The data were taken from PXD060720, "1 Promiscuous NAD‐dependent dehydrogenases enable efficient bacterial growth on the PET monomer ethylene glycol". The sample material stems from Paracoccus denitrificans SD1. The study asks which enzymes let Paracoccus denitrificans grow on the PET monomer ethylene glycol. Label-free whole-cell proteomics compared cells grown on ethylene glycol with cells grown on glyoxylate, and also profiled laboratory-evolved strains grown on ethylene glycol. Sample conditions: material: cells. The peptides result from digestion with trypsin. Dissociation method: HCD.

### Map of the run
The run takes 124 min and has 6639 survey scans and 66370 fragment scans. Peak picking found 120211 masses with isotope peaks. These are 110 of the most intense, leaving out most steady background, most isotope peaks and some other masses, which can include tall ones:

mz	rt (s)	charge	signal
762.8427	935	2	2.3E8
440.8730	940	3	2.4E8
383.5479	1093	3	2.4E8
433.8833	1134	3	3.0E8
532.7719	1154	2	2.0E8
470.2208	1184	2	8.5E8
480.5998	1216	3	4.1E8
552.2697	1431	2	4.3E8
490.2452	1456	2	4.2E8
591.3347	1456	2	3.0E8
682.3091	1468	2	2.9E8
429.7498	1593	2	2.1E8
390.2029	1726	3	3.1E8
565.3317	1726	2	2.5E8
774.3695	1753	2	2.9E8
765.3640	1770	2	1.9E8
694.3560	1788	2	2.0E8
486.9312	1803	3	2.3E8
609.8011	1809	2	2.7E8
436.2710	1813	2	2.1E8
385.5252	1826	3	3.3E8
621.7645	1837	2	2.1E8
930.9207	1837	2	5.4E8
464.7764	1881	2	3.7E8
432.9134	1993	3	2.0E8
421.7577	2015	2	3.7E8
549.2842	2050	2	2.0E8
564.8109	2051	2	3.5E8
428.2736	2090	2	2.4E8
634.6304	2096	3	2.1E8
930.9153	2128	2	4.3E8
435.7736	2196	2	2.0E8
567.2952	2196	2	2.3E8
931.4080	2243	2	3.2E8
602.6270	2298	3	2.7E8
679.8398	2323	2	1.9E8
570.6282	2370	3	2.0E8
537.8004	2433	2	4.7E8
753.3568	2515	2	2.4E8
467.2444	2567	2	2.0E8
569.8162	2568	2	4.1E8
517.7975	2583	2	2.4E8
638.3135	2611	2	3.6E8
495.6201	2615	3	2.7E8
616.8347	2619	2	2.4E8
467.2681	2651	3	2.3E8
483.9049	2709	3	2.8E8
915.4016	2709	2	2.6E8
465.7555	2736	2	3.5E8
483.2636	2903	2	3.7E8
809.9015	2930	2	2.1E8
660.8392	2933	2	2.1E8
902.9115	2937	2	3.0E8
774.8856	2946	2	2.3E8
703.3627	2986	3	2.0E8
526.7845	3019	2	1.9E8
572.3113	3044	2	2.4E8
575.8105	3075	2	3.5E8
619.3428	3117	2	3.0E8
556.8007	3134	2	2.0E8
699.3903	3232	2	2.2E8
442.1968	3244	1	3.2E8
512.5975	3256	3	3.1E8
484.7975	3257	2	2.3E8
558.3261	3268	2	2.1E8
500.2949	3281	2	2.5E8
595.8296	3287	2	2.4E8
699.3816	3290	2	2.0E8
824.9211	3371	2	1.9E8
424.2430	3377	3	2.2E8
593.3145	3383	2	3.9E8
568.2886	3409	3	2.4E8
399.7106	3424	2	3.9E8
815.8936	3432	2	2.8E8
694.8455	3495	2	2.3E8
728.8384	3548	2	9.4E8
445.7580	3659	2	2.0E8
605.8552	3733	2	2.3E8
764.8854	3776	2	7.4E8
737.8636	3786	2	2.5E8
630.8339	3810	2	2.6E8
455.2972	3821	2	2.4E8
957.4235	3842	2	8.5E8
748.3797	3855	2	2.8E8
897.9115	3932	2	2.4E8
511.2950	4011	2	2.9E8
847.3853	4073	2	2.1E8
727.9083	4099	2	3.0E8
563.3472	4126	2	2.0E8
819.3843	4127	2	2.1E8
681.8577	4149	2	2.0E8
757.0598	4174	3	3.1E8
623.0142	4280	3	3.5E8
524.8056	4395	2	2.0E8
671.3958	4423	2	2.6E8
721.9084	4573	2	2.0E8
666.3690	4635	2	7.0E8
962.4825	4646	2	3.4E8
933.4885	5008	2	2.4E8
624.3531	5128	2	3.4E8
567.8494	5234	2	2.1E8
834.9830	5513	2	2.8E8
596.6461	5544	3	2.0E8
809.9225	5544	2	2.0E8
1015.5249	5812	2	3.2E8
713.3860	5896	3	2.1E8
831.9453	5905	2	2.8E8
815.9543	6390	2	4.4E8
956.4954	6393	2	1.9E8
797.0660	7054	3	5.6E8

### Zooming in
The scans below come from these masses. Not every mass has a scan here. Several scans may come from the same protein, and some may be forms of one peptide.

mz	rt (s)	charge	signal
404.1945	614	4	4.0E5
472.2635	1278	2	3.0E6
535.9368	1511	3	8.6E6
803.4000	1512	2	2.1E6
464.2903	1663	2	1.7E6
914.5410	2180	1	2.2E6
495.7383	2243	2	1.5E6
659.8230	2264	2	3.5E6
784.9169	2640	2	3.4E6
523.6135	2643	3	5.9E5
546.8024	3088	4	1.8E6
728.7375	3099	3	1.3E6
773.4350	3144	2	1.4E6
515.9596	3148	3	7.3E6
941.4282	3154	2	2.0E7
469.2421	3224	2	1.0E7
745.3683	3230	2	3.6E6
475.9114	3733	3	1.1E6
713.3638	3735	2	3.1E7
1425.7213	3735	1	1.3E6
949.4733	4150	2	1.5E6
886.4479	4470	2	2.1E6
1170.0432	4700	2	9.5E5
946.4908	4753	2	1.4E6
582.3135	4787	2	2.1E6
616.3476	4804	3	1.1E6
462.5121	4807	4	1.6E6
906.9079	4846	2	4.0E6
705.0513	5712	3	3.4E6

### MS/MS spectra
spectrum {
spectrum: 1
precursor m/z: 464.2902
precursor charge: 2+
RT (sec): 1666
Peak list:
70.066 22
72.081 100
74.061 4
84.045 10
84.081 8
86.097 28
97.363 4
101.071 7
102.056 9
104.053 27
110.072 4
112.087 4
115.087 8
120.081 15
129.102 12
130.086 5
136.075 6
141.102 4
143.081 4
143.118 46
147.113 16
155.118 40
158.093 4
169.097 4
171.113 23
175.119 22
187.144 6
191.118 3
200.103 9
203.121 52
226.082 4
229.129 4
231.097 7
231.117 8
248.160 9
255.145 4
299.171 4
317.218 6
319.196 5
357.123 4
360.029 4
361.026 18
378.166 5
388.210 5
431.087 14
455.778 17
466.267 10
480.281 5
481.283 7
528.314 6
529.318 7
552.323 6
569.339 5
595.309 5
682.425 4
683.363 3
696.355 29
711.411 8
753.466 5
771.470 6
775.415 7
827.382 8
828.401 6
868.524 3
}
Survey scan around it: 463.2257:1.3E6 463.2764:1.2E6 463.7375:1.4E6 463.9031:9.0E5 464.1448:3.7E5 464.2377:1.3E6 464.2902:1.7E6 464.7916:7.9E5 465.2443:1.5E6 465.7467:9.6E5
Possible peptides:
1. RALEVLAR	0.98
Source protein: DUF3035 domain-containing protein (Pden_2716, A1B5K6)
Fragment annotation: immonium V 72.08; immonium L/I 86.10; y1 175.12; p-NH3(2+) 455.78; immonium E-H2O 84.05; immonium E 102.06; b5-NH3 552.32; y7 771.47; b5 569.34; b7 753.47; b6 682.43; y2-NH3 229.13; immonium R-NH3 112.09; y1-NH3 158.09
Another precursor seems to contribute: VMTEFATK/2 at m/z 463.74, with y1 147.11; b2 231.12; y2 248.16; y3 319.20; y4 466.27; y5 595.31; y6 696.36

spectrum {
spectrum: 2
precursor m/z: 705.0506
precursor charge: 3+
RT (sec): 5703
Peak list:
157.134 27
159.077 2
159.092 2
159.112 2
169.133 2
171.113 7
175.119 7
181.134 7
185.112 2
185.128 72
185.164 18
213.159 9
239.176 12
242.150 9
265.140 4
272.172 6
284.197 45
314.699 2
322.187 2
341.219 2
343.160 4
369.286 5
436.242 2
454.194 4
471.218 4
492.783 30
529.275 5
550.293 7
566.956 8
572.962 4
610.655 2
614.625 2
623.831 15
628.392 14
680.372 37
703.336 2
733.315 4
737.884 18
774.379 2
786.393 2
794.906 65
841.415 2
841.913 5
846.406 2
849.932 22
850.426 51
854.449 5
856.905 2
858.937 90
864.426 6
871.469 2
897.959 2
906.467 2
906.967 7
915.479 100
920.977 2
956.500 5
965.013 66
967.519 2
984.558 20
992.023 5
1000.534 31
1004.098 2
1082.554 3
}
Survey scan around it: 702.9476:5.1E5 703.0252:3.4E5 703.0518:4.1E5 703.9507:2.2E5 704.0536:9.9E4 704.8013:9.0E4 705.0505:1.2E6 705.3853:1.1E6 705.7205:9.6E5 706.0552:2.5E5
Possible peptides:
1. IAVIQNDLFDLGADLSRPR	0.99
Source protein: Corrinoid adenosyltransferase (Pden_2549, A1B542)
Fragment annotation: y16(2+) 915.48; y15(2+) 858.94; b2 185.13; y17(2+) 965.01; y14(2+) 794.91; y15-NH3(2+) 850.43; b3 284.20; y12(2+) 680.37; y18(2+) 1000.53; y9(2+) 492.78; a2 157.13; y15-H2O(2+) 849.93; y9 984.56; int(VI-CO) 185.16; y13(2+) 737.88; y11(2+) 623.83; y5 628.39; int(IQ) 242.15; int(VI) 213.16; y10(2+) 550.29; y1 175.12; int(AV) 171.11; y16-NH3(2+) 906.97; y2 272.17; y17-NH3(2+) 956.50; y18-NH3(2+) 992.02; y8-NH3 854.45; int(IQND) 471.22; int(NDL) 343.16; y10-NH3 1082.55; y8 871.47; y14-NH3(2+) 786.39; y8(2+) 436.24; y5(2+) 314.70; y16-H2O(2+) 906.47; y16(3+) 610.66; int(VIQ) 341.22

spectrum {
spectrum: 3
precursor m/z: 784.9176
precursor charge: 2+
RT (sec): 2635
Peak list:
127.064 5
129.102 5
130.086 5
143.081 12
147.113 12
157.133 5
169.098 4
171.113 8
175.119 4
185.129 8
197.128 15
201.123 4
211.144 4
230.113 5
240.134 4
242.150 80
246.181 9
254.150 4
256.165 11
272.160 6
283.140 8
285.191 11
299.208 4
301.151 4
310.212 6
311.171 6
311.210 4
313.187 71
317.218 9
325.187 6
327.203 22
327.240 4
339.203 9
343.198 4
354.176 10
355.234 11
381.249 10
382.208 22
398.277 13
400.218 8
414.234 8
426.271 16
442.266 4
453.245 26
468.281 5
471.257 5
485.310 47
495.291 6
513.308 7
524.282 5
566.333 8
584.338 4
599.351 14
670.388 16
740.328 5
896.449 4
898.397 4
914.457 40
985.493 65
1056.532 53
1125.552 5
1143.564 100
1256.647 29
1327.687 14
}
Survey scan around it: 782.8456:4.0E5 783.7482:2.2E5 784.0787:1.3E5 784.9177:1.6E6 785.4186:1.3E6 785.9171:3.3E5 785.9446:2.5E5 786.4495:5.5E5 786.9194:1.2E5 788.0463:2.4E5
Possible peptides:
1. AAVALSAAEDANPAAVK	0.99
Source protein: Corrinoid adenosyltransferase (Pden_2549, A1B542)
Fragment annotation: y12 1143.56; b3 242.15; b4 313.19; y10 985.49; y11 1056.53; y5 485.31; y9 914.46; y13 1256.65; y7 670.39; b5 426.27; y6 599.35; y14 1327.69; a5 398.28; b2 143.08; y1 147.11; a4 285.19; int(AVAL) 355.23; int(ANPA) 354.18; y2 246.18; int(PAAV) 339.20; y3 317.22; int(ANP) 283.14; int(AV) 171.11; int(AL) 185.13; b7-H2O 566.33; b6 513.31; b6-H2O 495.29; int(ALS) 272.16; y1-NH3 130.09; int(AL-CO) 157.13; y1-H2O 129.10; y12-H2O 1125.55; y5-NH3 468.28; int(SAA) 230.11; b7 584.34; int(ALS-H2O) 254.15; int(ALSA) 343.20; int(PAA) 240.13; y9-H2O 896.45; int(LS) 201.12; y3-H2O 299.21; int(PA) 169.10

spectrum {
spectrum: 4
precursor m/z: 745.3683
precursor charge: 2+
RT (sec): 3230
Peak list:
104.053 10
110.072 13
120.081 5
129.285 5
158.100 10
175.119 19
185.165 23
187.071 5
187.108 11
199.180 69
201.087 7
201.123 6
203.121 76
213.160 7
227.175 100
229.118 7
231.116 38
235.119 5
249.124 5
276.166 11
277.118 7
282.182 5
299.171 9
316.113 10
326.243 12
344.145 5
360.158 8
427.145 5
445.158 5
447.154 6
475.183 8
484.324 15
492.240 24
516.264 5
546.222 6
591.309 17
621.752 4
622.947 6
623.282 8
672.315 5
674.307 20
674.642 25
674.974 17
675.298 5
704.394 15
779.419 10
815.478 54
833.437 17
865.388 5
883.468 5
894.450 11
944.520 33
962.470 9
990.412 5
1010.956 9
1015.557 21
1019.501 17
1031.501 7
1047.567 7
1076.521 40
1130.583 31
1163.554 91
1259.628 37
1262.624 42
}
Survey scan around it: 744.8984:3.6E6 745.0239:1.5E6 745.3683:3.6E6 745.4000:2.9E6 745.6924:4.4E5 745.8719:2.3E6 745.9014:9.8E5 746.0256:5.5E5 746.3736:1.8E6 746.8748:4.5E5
Possible peptides:
1. MVEDAEAPYPVLR	0.99
Source protein: Corrinoid adenosyltransferase (Pden_2549, A1B542)
Fragment annotation: a2 203.12; y7 815.48; b2 231.12; y11 1259.63; y8 944.52; y10 1130.58; y9 1015.56; y1 175.12; y4 484.32; int(EDA) 316.11; immonium M 104.05; b4 475.18; b3 360.16; b5 546.22; int(EDAE) 445.16; int(VED) 344.15
Another precursor seems to contribute: LLVSGGEELVSETR/2 at m/z 744.90, with b2 227.18; y2 276.17; b3 326.24; y4 492.24; y5 591.31; y6 704.39; y7 833.44; y9 1019.50; y10 1076.52; y11 1163.55; y12 1262.62

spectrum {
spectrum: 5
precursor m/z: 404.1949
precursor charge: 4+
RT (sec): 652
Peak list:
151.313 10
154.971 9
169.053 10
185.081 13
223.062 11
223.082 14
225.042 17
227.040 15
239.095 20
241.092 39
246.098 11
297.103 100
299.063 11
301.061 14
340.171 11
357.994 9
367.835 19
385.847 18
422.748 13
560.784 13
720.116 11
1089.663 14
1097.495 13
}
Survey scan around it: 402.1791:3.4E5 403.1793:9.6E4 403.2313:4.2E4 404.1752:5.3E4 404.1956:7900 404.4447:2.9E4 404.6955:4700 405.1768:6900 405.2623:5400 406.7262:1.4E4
Possible peptides: unassigned

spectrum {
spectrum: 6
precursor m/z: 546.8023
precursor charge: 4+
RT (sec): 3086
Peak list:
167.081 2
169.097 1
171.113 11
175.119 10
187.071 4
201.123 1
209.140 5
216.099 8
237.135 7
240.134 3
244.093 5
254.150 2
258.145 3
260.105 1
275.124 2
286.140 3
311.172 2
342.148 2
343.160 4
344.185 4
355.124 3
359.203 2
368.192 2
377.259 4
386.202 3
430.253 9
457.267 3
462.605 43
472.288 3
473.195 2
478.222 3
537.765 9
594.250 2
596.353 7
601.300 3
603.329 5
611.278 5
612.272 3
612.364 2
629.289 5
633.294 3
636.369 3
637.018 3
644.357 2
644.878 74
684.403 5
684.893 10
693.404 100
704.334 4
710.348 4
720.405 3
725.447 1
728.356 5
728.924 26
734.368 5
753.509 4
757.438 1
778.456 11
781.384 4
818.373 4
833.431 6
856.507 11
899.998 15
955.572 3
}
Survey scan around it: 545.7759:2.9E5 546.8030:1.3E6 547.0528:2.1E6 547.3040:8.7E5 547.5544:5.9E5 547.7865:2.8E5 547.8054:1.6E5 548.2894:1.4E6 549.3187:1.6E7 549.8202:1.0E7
Possible peptides:
1. GLSQGGEVAPPSVHDRVPILR	0.99
Source protein: DUF3035 domain-containing protein (Pden_2716, A1B5K6)
Fragment annotation: y12(2+) 693.40; y11(2+) 644.88; y12(3+) 462.61; y13(2+) 728.92; y17(2+) 900.00; y14(2+) 778.46; b2 171.11; y12-NH3(2+) 684.89; y1 175.12; y11(3+) 430.25; int(SQ) 216.10; y10(2+) 596.35; int(VH) 237.14; b8 728.36; int(GGE) 244.09; int(VH-CO) 209.14; b7-H2O 611.28; b7 629.29; y12-H2O(2+) 684.40; b8-H2O 710.35; int(GE) 187.07; y6(2+) 377.26; y6 753.51; int(GGEV) 343.16; b9-H2O 781.38; y11-NH3(2+) 636.37; b3-H2O 240.13; b3 258.15; b4 386.20; y13-NH3(2+) 720.41; int(GEV) 286.14; b4-H2O 368.19; int(LS) 201.12; int(AP) 169.10

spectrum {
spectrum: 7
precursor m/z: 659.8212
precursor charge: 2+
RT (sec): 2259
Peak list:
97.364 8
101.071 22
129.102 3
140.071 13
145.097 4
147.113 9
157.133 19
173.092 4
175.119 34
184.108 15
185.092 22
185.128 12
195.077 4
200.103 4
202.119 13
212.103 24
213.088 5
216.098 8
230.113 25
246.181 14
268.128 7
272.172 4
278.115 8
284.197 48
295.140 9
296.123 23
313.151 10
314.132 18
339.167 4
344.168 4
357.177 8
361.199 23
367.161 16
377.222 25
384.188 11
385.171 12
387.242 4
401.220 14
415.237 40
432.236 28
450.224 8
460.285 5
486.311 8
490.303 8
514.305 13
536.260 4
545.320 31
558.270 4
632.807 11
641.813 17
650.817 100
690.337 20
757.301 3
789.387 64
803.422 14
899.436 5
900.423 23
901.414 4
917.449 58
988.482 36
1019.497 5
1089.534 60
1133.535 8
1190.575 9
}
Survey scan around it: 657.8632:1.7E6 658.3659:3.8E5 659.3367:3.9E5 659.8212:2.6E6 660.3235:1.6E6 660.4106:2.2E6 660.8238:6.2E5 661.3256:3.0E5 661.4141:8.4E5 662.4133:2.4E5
Possible peptides:
1. QTTAQEDLAWR	0.99
Source protein: DUF3035 domain-containing protein (Pden_2716, A1B5K6)
Fragment annotation: p-H2O(2+) 650.82; y6 789.39; y9 1089.53; y7 917.45; y8 988.48; y1 175.12; y4 545.32; y3 432.24; b2 230.11; b2-H2O 212.10; y7-NH3 900.42; y2 361.20; a1 101.07; int(LA-CO) 157.13; b3-NH3 314.13; a2 202.12; b4-NH3 385.17; int(LA) 185.13; b4-H2O 384.19; b3-H2O 313.15; y10 1190.58; y7-H2O(2+) 450.22; b2-NH3 213.09; y7-H2O 899.44; int(TA-CO) 145.10; int(TA) 173.09; y9-H2O(2+) 536.26; int(AQ) 200.10; y2-NH3 344.17; b7-NH3 757.30

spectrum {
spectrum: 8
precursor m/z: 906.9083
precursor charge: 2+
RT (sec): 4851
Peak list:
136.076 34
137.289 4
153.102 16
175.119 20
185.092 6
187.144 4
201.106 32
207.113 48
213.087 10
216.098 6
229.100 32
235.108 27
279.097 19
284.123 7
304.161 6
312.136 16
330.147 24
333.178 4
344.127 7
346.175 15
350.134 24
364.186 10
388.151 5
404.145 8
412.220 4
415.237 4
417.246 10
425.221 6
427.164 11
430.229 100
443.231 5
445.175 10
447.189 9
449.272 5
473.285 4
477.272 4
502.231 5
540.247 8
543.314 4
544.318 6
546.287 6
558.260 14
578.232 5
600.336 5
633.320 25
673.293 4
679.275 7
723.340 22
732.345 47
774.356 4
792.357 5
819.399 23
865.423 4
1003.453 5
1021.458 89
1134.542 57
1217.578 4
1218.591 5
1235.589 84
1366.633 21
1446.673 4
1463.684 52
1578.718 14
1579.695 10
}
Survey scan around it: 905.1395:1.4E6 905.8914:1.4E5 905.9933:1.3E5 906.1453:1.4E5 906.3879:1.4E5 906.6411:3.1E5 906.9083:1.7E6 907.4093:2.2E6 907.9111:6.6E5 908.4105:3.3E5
Possible peptides:
1. AYDPMTLDSWSELER	0.99
Source protein: DUF3035 domain-containing protein (Pden_2716, A1B5K6)
Fragment annotation: y8 1021.46; y10 1235.59; y9 1134.54; y12 1463.68; a2 207.11; y12(2+) 732.35; immonium Y 136.08; int(PM) 229.10; int(PM-CO) 201.11; b2 235.11; y5 633.32; int(PMT) 330.15; b3 350.13; y6 819.40; y12-H2O(2+) 723.34; y11 1366.63; y1 175.12; int(YD) 279.10; int(PMT-H2O) 312.14; int(PMTLD) 558.26; y13 1578.72; y3 417.25; int(DP) 213.09; int(DPMT) 445.18; b4 447.19; int(DPM) 344.13; b6 679.28; y2 304.16; int(DP-CO) 185.09; y4 546.29; b7 792.36; int(PMTL) 443.23; y10-H2O 13C 1218.59; y8-H2O 1003.45; b5 578.23; y8-H2O(2+) 502.23; y10-H2O 1217.58; b7-H2O 774.36

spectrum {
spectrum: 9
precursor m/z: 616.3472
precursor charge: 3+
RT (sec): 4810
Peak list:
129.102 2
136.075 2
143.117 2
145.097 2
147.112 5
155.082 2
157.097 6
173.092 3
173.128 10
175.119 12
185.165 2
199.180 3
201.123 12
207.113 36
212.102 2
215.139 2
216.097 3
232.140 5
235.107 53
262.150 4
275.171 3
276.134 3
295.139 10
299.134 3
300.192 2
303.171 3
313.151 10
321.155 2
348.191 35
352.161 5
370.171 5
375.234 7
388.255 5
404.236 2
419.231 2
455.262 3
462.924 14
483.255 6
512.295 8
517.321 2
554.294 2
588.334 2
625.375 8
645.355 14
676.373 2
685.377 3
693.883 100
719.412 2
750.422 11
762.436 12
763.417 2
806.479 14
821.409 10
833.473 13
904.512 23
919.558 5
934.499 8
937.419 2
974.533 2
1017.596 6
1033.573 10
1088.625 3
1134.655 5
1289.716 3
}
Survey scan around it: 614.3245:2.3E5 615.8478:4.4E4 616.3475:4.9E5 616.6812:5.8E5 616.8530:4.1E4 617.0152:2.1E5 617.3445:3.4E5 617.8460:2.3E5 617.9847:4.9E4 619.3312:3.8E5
Possible peptides:
1. SFILPGGSALAAHLHLSR	0.99
Source protein: Corrinoid adenosyltransferase (Pden_2549, A1B542)
Fragment annotation: y14(2+) 693.88; b2 235.11; a2 207.11; b3 348.19; y8 904.51; y13(2+) 645.36; y7 833.47; int(LS) 201.12; y1 175.12; y6 762.44; y15(2+) 750.42; int(LS-CO) 173.13; y4 512.30; y5 625.38; y3 375.23; int(PGGSAL) 483.26; y9 1017.60; int(PGGSA) 370.17; y2 262.15; y14-NH3(2+) 685.38; y13 1289.72; int(PGGS) 299.13; y10 1088.63; int(GSA) 216.10; int(PGG) 212.10; int(PG) 155.08; y11(2+) 588.33

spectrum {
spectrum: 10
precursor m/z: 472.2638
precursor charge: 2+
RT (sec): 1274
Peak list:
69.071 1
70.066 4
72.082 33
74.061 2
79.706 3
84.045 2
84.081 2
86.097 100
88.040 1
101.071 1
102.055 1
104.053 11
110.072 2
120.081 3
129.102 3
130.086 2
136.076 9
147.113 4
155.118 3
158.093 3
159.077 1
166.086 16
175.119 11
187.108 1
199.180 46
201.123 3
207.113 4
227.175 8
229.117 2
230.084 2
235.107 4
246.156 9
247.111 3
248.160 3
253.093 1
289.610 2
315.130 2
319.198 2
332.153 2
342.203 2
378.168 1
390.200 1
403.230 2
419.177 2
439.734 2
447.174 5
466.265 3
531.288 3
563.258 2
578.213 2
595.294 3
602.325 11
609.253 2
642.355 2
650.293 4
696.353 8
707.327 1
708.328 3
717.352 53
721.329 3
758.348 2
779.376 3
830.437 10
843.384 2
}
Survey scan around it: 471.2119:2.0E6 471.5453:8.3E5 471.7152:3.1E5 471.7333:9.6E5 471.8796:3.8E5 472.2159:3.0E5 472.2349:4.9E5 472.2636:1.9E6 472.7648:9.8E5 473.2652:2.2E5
Possible peptides:
1. IIDAQVER	0.99
Source protein: Corrinoid adenosyltransferase (Pden_2549, A1B542)
Fragment annotation: immonium L/I 86.10; y6 717.35; a2 199.18; immonium V 72.08; y5 602.33; y1 175.12; y7 830.44; b2 227.18; y1-NH3 158.09; y4 531.29; int(ID-CO) 201.12; int(DAQ) 315.13; b3 342.20; y3 403.23; int(ID) 229.12; immonium E-H2O 84.05; immonium Q 101.07; immonium D 88.04; immonium E 102.06

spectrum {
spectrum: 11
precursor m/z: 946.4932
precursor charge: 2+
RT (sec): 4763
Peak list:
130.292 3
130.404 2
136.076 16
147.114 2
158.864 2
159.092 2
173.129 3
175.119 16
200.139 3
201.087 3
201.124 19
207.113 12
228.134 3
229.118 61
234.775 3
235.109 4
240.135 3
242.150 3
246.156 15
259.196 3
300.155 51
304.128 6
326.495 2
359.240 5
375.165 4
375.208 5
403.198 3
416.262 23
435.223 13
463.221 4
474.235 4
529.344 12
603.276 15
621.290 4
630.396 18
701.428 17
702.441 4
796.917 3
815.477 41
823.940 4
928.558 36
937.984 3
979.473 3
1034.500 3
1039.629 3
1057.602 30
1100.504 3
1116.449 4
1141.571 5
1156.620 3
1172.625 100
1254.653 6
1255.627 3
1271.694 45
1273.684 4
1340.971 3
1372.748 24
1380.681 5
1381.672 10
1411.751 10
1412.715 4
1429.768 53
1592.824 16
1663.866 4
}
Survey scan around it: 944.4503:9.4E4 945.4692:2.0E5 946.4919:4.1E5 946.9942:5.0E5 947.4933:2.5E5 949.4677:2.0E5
Possible peptides:
1. VEAYGTVDELNATLGLAR	0.99
Source protein: Corrinoid adenosyltransferase (Pden_2549, A1B542)
Fragment annotation: y11 1172.63; b2 229.12; y14 1429.77; b3 300.16; y12 1271.69; y8 815.48; y9 928.56; y10 1057.60; y13 1372.75; y4 416.26; a2 201.12; y6 630.40; y7 701.43; y1 175.12; immonium Y 136.08; y15 1592.82; y2 246.16; b6-H2O 603.28; a4 435.22; y5 529.34; int(AY-CO) 207.11; y14-H2O 1411.75; y3 359.24; b4 463.22; y16 1663.87; b6 621.29; int(AY) 235.11; y15(2+) 796.92; p-NH3(2+) 937.98; int(LN-CO) 200.14; int(GLA) 242.15; int(EA) 201.09; int(LN) 228.13

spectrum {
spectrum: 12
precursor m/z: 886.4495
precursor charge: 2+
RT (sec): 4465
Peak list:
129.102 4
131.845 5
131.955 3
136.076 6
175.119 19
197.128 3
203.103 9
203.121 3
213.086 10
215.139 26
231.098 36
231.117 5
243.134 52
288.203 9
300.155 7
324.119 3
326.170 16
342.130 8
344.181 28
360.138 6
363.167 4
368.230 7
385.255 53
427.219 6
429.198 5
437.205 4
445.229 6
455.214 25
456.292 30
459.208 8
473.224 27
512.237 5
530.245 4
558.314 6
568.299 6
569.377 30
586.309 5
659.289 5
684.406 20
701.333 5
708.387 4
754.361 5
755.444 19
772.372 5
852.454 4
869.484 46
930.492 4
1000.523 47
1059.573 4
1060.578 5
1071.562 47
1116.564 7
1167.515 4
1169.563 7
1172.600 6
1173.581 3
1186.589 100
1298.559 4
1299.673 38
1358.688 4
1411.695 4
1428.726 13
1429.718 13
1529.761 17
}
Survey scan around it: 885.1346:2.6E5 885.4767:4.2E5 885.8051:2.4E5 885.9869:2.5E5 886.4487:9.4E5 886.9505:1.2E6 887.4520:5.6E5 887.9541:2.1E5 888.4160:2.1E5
Possible peptides:
1. LETEIDAMNADLAPLR	0.99
Source protein: Corrinoid adenosyltransferase (Pden_2549, A1B542)
Fragment annotation: y11 1186.59; y3 385.26; b2 243.13; y10 1071.56; y9 1000.52; y8 869.48; y12 1299.67; int(ET) 231.10; y4 456.29; y5 569.38; b3 344.18; b4 473.22; a2 215.14; b4-H2O 455.21; y6 684.41; y1 175.12; y7 755.44; y14 1529.76; b3-H2O 326.17; y13 13C 1429.72; y13 1428.73; int(ET-H2O) 213.09; int(ET-CO) 203.10; y2 288.20; int(TEID) 459.21; int(ETE-H2O) 342.13; int(IDA) 300.16; y11-NH3 1169.56; y3-NH3 368.23; int(ETE) 360.14; a4 445.23; b5-H2O 568.30; a5 558.31; b5 586.31; b7 772.37; b6 701.33; int(EIDA) 429.20; b7-H2O 754.36; y13-NH3 1411.70; y8-NH3 852.45

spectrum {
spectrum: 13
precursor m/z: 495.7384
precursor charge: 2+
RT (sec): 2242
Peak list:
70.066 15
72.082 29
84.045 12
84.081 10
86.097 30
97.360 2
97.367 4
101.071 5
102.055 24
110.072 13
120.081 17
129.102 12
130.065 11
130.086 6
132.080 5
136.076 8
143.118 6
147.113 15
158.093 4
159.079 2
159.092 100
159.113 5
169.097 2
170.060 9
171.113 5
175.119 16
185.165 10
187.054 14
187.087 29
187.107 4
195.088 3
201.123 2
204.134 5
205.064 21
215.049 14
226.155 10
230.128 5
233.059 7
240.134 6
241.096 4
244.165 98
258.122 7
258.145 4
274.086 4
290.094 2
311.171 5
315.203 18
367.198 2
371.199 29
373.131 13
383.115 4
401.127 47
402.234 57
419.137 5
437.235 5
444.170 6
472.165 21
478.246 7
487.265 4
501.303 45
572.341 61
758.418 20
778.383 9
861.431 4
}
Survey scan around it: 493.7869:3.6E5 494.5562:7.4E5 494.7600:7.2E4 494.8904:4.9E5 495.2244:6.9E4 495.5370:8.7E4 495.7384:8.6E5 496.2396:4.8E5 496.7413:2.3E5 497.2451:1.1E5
Possible peptides:
1. ECWAVSAPK	0.90
Source protein: Invasion associated locus B family protein (Pden_2504, A1B4Z7)
Fragment annotation: immonium W 159.09; y2 244.17; y6 572.34; y4 402.23; b3-H2O 401.13; y5 501.30; immonium V 72.08; y7-NH3(2+) 371.20; a1 102.06; a2 205.06; b4-H2O 472.17; y7 758.42; y3 315.20; y1 147.11; immonium P 70.07; b2-H2O 215.05; immonium E-H2O 84.05; y1-H2O 129.10; y2-H2O 226.16; immonium K-NH3 84.08; int(WA) 258.12; b2 233.06; int(AV-CO) 143.12; y1-NH3 130.09; int(AVS-H2O) 240.13; int(WA-CO) 230.13; int(AV) 171.11; b3 419.14; int(VS-CO) 159.11; y8 861.43; int(AVS) 258.15; int(VS) 187.11; int(AP) 169.10; int(CW) 290.09

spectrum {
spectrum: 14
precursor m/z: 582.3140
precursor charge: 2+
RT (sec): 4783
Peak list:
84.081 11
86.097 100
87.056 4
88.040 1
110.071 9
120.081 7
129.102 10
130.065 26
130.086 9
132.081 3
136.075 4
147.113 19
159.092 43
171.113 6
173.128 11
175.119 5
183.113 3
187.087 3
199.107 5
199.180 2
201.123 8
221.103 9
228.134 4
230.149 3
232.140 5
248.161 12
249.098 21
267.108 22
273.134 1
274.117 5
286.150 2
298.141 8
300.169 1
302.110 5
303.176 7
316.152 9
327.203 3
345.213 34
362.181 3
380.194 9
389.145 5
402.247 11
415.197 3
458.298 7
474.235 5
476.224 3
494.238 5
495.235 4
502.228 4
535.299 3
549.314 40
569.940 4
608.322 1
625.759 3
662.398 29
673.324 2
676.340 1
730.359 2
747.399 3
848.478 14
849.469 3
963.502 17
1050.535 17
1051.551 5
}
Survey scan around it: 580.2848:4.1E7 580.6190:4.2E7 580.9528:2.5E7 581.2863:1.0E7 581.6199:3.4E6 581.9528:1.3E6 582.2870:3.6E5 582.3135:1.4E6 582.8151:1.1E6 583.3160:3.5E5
Possible peptides:
1. LSDWLFVAGR	0.99
Source protein: Corrinoid adenosyltransferase (Pden_2549, A1B542)
Fragment annotation: immonium L/I 86.10; immonium W 159.09; y5 549.31; y6 662.40; y8 963.50; y9 1050.54; y7 848.48; y4 402.25; a2 173.13; b3 316.15; b3-H2O 298.14; b2 201.12; immonium F 120.08; y3 303.18; int(VA) 171.11; a4 474.24; y1 175.12; y2 232.14; int(SDW) 389.15; b4 502.23; int(VAG) 228.13; b2-H2O 183.11; int(DWL) 415.20; y3-NH3 286.15; int(WL) 300.17; immonium D 88.04

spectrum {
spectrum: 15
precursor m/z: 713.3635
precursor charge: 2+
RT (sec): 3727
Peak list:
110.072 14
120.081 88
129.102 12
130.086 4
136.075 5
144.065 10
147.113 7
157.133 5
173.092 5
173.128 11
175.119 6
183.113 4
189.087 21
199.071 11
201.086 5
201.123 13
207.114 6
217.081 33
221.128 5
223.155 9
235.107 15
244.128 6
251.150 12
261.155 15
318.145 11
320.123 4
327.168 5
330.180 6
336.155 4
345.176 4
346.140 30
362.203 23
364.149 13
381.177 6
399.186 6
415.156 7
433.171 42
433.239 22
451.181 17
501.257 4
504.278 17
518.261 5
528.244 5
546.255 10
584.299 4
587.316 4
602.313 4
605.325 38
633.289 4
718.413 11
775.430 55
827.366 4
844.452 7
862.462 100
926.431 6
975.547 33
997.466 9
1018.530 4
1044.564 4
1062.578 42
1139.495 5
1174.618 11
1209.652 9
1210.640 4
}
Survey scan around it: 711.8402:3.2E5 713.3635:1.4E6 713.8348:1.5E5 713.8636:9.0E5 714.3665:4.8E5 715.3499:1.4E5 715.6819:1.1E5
Possible peptides:
1. DTFSLSGITAATNK	0.99
Source protein: Invasion associated locus B family protein (Pden_2504, A1B4Z7)
Fragment annotation: y9 862.46; immonium F 120.08; y8 775.43; b4-H2O 433.17; y11 1062.58; y6 605.33; b2 217.08; y10 975.55; b3-H2O 346.14; y3 362.20; y4 433.24; a2 189.09; b4 451.18; y5 504.28; int(FS) 235.11; y2 261.16; int(SL) 201.12; b3 364.15; y1-H2O 129.10; b2-H2O 199.07; y7 718.41; int(SL-CO) 173.13; b5-H2O 546.26; y12 1209.65; y1 147.11; y9-H2O 844.45; y2-NH3 244.13; int(FS-CO) 207.11; int(TA) 173.09; y6-H2O 587.32; y3-NH3 345.18; b6-H2O 633.29; y11-H2O 1044.56; int(SL-H2O) 183.11; a3 336.16; y1-NH3 130.09

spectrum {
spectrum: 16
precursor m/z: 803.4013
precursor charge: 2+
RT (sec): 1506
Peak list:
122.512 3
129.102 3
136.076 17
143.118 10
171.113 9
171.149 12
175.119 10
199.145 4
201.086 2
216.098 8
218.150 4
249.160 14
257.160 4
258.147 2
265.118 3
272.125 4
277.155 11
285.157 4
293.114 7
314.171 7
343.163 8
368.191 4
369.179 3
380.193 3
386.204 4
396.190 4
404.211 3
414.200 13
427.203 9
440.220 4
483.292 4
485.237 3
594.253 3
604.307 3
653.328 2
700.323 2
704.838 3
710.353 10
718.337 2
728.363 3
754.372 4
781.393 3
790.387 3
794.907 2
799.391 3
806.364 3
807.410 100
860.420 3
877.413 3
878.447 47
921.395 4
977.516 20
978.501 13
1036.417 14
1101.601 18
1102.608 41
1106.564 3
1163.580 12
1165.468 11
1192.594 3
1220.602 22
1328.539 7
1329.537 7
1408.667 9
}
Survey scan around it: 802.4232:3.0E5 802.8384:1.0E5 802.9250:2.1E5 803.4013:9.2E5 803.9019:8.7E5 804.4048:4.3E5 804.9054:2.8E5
Relative to scan 6, the neutral mass is about 578.39 Da lighter. Shared peaks include that scan's b2, b3, b4, b8 and y1.
Possible peptides:
1. GLSQGGEVAPPSVHDR	0.99
Source protein: DUF3035 domain-containing protein (Pden_2716, A1B5K6)
Fragment annotation: y7 807.41; y8 878.45; y12 1220.60; y9 977.52; y11 1163.58; y1 175.12; a2 143.12; y6 710.35; y3 427.20; b2 171.11; int(GGEV) 343.16; int(SQ) 216.10; b4 386.20; b4-H2O 368.19; b4-NH3 369.18; y10 1106.56; b9 799.39; b8 728.36; y7-NH3 790.39; b3 258.15

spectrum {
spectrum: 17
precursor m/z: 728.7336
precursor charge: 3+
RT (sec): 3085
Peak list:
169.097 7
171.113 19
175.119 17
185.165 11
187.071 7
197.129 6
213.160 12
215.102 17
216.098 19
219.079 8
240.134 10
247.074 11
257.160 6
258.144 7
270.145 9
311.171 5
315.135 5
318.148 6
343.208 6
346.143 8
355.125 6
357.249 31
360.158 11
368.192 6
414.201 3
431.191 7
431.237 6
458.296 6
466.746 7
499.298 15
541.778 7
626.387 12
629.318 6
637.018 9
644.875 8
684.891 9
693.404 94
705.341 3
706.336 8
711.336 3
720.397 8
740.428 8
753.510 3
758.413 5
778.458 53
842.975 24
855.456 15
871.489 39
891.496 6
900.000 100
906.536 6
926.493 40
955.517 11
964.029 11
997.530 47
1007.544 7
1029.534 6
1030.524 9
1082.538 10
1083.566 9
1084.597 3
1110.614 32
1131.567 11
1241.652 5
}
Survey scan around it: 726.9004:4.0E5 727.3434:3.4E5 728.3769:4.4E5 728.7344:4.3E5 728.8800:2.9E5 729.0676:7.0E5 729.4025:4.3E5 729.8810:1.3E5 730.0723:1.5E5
Same neutral mass as scan 6, at another charge and at about the same time. The peaks in common include that scan's b2, b3, y1, y6, y11(2+), y12(2+), y14(2+) and y17(2+).
Possible peptides:
1. GLSQGGEVAPPSVHDRVPILR	0.99
Source protein: DUF3035 domain-containing protein (Pden_2716, A1B5K6)
Fragment annotation: y17(2+) 900.00; y12(2+) 693.40; y14(2+) 778.46; y16(2+) 871.49; y15(2+) 842.98; b2 171.11; int(SQ) 216.10; y1 175.12; y18-NH3(2+) 955.52; y18(2+) 964.03; b3-H2O 240.13; y12-NH3(2+) 684.89; y11(2+) 644.88; int(GE) 187.07; y19(2+) 1007.54; b3 258.14; int(AP) 169.10; b4-H2O 368.19; int(VP) 197.13; b8-NH3 711.34; y6 753.51
Another precursor seems to contribute: VNMLAADNPATPLK/2 at m/z 727.89, with y3 357.25; y4 458.30; y6 626.39; y7 740.43; y8 855.46; y9 926.49; y10 997.53; y11 1110.61; y12 1241.65

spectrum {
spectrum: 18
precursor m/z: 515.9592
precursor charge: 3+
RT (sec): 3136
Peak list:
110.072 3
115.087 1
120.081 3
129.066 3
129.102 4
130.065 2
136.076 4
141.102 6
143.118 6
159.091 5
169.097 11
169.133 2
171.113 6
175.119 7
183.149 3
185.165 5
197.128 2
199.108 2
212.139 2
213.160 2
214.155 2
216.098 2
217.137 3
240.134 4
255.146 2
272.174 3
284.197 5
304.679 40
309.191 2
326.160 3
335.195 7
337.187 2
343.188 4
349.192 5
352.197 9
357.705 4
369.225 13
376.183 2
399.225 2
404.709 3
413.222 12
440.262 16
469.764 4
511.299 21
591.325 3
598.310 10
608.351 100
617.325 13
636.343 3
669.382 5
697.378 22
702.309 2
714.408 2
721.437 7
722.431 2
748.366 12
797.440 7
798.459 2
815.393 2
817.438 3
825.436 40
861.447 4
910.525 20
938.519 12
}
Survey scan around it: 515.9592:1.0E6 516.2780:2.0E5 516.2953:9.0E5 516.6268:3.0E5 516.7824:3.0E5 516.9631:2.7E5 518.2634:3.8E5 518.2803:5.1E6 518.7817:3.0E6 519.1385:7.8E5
Possible peptides:
1. WRPTGVQLPAAPPR	0.99
Source protein: DUF3035 domain-containing protein (Pden_2716, A1B5K6)
Fragment annotation: y6 608.35; y6(2+) 304.68; b7 825.44; b6 697.38; y5 511.30; a8 910.53; y4 440.26; y3 369.23; b7(2+) 413.22; b8 938.52; int(PA) 169.10; b5 598.31; y3-NH3 352.20; y1 175.12; y7 721.44; a7 797.44; int(PA-CO) 141.10; b6(2+) 349.19; a6 669.38; immonium W 159.09; int(PAA) 240.13; b8(2+) 469.76; b2 343.19; y2 272.17; b2-NH3 326.16; b7-NH3(2+) 404.71; y6-NH3 591.33; int(PT) 199.11; y2-NH3 255.15; int(PAAP) 337.19
Another precursor seems to contribute: GLIMGLANDK/2 at m/z 516.28, with b2 171.11; b3 284.20; y3 376.18; y6 617.33; y7 748.37; y8 861.45

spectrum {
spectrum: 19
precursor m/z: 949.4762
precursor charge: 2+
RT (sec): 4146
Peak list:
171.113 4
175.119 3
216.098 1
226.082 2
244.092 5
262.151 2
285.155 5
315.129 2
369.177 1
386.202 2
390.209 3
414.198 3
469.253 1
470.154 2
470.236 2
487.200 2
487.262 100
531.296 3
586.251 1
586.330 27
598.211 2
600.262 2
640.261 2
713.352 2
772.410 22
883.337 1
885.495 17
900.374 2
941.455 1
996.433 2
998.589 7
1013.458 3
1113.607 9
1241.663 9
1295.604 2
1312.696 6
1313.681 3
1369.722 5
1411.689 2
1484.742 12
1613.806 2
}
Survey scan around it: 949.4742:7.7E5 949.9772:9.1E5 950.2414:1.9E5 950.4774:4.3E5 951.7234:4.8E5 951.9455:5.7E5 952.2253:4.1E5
Possible peptides:
1. VANEN(+0.98)GAQDILWVPGASR	0.99
Source protein: Corrinoid adenosyltransferase (Pden_2549, A1B542)
Fragment annotation: y5 487.26; y6 586.33; y7 772.41; y8 885.50; y14 1484.74; y11 1241.66; y10 1113.61; y9 998.59; y12 1312.70; int(NE) 244.09; b3 285.16; y13 1369.72; b2 171.11; y1 175.12; b4 414.20; y4 390.21; b10 1013.46; y5-NH3 470.24; y2 262.15; int(NE-H2O) 226.08; b7-NH3 640.26; b13 1411.69; a4 386.20; b9 900.37; int(ANE) 315.13; b10-NH3 996.43; y15 1613.81; b6 586.25; int(GAS) 216.10; b9-NH3 883.34; y5-H2O 469.25

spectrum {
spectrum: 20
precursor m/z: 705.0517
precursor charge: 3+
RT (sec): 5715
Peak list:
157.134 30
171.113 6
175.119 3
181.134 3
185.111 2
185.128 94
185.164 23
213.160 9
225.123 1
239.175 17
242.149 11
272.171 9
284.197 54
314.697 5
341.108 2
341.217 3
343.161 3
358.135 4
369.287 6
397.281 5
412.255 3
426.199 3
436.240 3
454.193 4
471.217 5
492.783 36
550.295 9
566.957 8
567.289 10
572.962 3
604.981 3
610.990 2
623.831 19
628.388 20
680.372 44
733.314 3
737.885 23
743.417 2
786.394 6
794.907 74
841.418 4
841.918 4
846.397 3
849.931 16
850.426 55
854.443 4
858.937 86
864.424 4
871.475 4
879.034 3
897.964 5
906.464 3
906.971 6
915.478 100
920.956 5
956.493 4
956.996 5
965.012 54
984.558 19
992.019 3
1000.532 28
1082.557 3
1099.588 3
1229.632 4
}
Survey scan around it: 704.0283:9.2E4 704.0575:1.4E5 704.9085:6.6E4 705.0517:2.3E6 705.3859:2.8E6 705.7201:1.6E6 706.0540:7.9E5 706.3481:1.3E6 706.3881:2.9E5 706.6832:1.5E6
Same precursor as scan 2 and at about the same time. Shared peaks include scan 2's y11(2+), y12(2+), y13(2+), y14(2+), y15(2+), y16(2+), y17(2+) and y18(2+).
Possible peptides:
1. IAVIQNDLFDLGADLSRPR	0.99
Source protein: Corrinoid adenosyltransferase (Pden_2549, A1B542)
Fragment annotation: y16(2+) 915.48; b2 185.13; y15(2+) 858.94; y14(2+) 794.91; y15-NH3(2+) 850.43; b3 284.20; y17(2+) 965.01; y12(2+) 680.37; y9(2+) 492.78; a2 157.13; y18(2+) 1000.53; y13(2+) 737.89; int(VI-CO) 185.16; y5 628.39; y11(2+) 623.83; y9 984.56; y15-H2O(2+) 849.93; int(IQ) 242.15; int(VI) 213.16; y10(2+) 550.30; y2 272.17; a4 369.29; y16-NH3(2+) 906.97; y14-NH3(2+) 786.39; int(AV) 171.11; y17-NH3(2+) 13C 957.00; int(IQND) 471.22; y5(2+) 314.70; b4 397.28; y8 871.48; y17-NH3(2+) 956.49; y8-NH3 854.44; int(QND) 358.14; y11-NH3 1229.63; y1 175.12; y16-H2O(2+) 906.46; y10-NH3 1082.56; int(NDL) 343.16; int(VIQ) 341.22; y18-NH3(2+) 992.02; y10 1099.59; y8(2+) 436.24; int(AVIQ) 412.26; y6 743.42

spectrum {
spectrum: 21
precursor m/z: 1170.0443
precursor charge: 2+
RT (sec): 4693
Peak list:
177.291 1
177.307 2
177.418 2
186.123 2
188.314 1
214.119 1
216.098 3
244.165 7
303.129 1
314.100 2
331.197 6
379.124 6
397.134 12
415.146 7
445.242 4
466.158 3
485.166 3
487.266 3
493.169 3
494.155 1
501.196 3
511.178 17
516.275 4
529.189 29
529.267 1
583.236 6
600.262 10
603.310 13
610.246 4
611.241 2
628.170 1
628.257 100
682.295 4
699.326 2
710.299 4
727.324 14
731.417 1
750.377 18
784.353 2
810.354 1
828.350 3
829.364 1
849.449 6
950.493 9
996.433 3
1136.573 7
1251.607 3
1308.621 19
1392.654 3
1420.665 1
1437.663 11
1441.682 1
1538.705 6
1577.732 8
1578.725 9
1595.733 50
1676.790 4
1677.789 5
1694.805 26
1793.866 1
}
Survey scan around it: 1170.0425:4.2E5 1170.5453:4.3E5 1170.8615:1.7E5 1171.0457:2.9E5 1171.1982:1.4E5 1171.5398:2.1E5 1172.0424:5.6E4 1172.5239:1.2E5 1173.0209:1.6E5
Possible peptides:
1. QDSTNVVGTEGDWTVFSANSPK	0.99
Source protein: Invasion associated locus B family protein (Pden_2504, A1B4Z7)
Fragment annotation: b6-NH3 628.26; y15 1595.73; b5-NH3 529.19; y16 1694.81; y12 1308.62; y7 750.38; b7-NH3 727.32; y6 603.31; y13 1437.66; y9 950.49; y15-H2O 13C 1578.73; y15-H2O 1577.73; y10 1136.57; y2 244.17; b4-NH3 415.15; y14 1538.71; y8 849.45; y3 331.20; y16-NH3 1677.79; y5 516.28; y16-H2O 1676.79; y4 445.24; a2 216.10; y11 1251.61; b8-NH3 784.35; b3-NH3 314.10; int(NV-CO) 186.12; y17 1793.87; a3 303.13; int(NV) 214.12

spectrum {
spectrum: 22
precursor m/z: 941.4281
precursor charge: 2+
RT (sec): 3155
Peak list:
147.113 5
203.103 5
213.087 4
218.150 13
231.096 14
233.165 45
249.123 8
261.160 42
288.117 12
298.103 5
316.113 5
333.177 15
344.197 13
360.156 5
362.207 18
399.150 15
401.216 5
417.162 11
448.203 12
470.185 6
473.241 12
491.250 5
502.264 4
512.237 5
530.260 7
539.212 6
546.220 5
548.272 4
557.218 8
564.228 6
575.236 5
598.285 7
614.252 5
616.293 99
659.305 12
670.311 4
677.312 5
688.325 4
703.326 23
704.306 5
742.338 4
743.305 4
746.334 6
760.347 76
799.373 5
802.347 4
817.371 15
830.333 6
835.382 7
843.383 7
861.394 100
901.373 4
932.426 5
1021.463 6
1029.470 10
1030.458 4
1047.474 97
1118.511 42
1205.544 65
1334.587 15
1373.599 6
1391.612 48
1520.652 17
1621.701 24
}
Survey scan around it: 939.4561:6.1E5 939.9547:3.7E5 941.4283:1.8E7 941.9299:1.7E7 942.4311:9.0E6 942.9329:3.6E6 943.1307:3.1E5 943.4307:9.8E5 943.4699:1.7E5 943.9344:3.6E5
Possible peptides:
1. LFTEGESAWTGSPADDAK	0.99
Source protein: Invasion associated locus B family protein (Pden_2504, A1B4Z7)
Fragment annotation: y9 861.39; y6 616.29; y10 1047.47; y8 760.35; y12 1205.54; y14 1391.61; a2 233.17; y11 1118.51; b2 261.16; y16 1621.70; y7 703.33; b3 362.21; y15 1520.65; y3 333.18; int(PADD) 399.15; b8-H2O 817.37; y13 1334.59; int(TE) 231.10; y2 218.15; b3-H2O 344.20; y4 448.20; b6-H2O 659.31; int(TEG) 288.12; b4-H2O 473.24; int(TEGE) 417.16; y10-H2O 1029.47; int(FT) 249.12; b8 835.38; y6-H2O 598.29; b5-H2O 530.26; y9-H2O 843.38; b7-H2O 746.33; y14-H2O 1373.60; b9 1021.46; int(PADDA) 470.19; b6 677.31; y1 147.11; p-H2O(2+) 932.43; int(EGE) 316.11; int(EGE-H2O) 298.10; int(TE-CO) 203.10; b4 491.25; y16-H2O(2+) 802.35; b5 548.27; y8-H2O 742.34; int(TE-H2O) 213.09

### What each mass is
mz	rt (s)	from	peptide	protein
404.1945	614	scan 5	unlabelled	-
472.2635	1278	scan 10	IIDAQVER	Corrinoid adenosyltransferase (A1B542)
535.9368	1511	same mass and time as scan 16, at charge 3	GLSQGGEVAPPSVHDR	DUF3035 domain-containing protein (A1B5K6)
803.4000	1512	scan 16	GLSQGGEVAPPSVHDR	DUF3035 domain-containing protein (A1B5K6)
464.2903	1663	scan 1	RALEVLAR	DUF3035 domain-containing protein (A1B5K6)
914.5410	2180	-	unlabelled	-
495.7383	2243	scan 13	ECWAVSAPK	Invasion associated locus B family protein (A1B4Z7)
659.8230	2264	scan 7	QTTAQEDLAWR	DUF3035 domain-containing protein (A1B5K6)
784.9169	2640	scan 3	AAVALSAAEDANPAAVK	Corrinoid adenosyltransferase (A1B542)
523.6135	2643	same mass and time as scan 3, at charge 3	AAVALSAAEDANPAAVK	Corrinoid adenosyltransferase (A1B542)
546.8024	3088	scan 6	GLSQGGEVAPPSVHDRVPILR	DUF3035 domain-containing protein (A1B5K6)
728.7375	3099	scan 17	GLSQGGEVAPPSVHDRVPILR	DUF3035 domain-containing protein (A1B5K6)
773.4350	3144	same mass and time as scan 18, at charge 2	WRPTGVQLPAAPPR	DUF3035 domain-containing protein (A1B5K6)
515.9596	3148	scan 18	WRPTGVQLPAAPPR	DUF3035 domain-containing protein (A1B5K6)
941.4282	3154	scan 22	LFTEGESAWTGSPADDAK	Invasion associated locus B family protein (A1B4Z7)
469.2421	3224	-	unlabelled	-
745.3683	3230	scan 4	MVEDAEAPYPVLR	Corrinoid adenosyltransferase (A1B542)
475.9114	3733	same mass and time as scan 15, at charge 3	DTFSLSGITAATNK	Invasion associated locus B family protein (A1B4Z7)
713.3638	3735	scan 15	DTFSLSGITAATNK	Invasion associated locus B family protein (A1B4Z7)
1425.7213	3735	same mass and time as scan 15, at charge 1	DTFSLSGITAATNK	Invasion associated locus B family protein (A1B4Z7)
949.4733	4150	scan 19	VANEN(+0.98)GAQDILWVPGASR	Corrinoid adenosyltransferase (A1B542)
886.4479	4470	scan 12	LETEIDAMNADLAPLR	Corrinoid adenosyltransferase (A1B542)
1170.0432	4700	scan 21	QDSTNVVGTEGDWTVFSANSPK	Invasion associated locus B family protein (A1B4Z7)
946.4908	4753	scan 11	VEAYGTVDELNATLGLAR	Corrinoid adenosyltransferase (A1B542)
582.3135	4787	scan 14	LSDWLFVAGR	Corrinoid adenosyltransferase (A1B542)
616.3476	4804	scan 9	SFILPGGSALAAHLHLSR	Corrinoid adenosyltransferase (A1B542)
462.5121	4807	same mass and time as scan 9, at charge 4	SFILPGGSALAAHLHLSR	Corrinoid adenosyltransferase (A1B542)
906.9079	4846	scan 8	AYDPMTLDSWSELER	DUF3035 domain-containing protein (A1B5K6)
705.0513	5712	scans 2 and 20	IAVIQNDLFDLGADLSRPR	Corrinoid adenosyltransferase (A1B542)

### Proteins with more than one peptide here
- Scans 1, 6, 7, 8, 16, 17 and 18: 6 peptides of DUF3035 domain-containing protein (Pden_2716, A1B5K6). These scans cover residues 109-119, 125-132 and 139-188 of its 190 residues.
- Scans 2, 3, 4, 9, 10, 11, 12, 14, 19 and 20: 9 peptides of Corrinoid adenosyltransferase (Pden_2549, A1B542). These scans cover residues 32-49, 60-133, 142-158 and 163-190 of its 190 residues.
- Scans 13, 15, 21 and 22: 4 peptides of Invasion associated locus B family protein (Pden_2504, A1B4Z7). These scans cover residues 26-56, 114-131 and 156-169 of its 175 residues.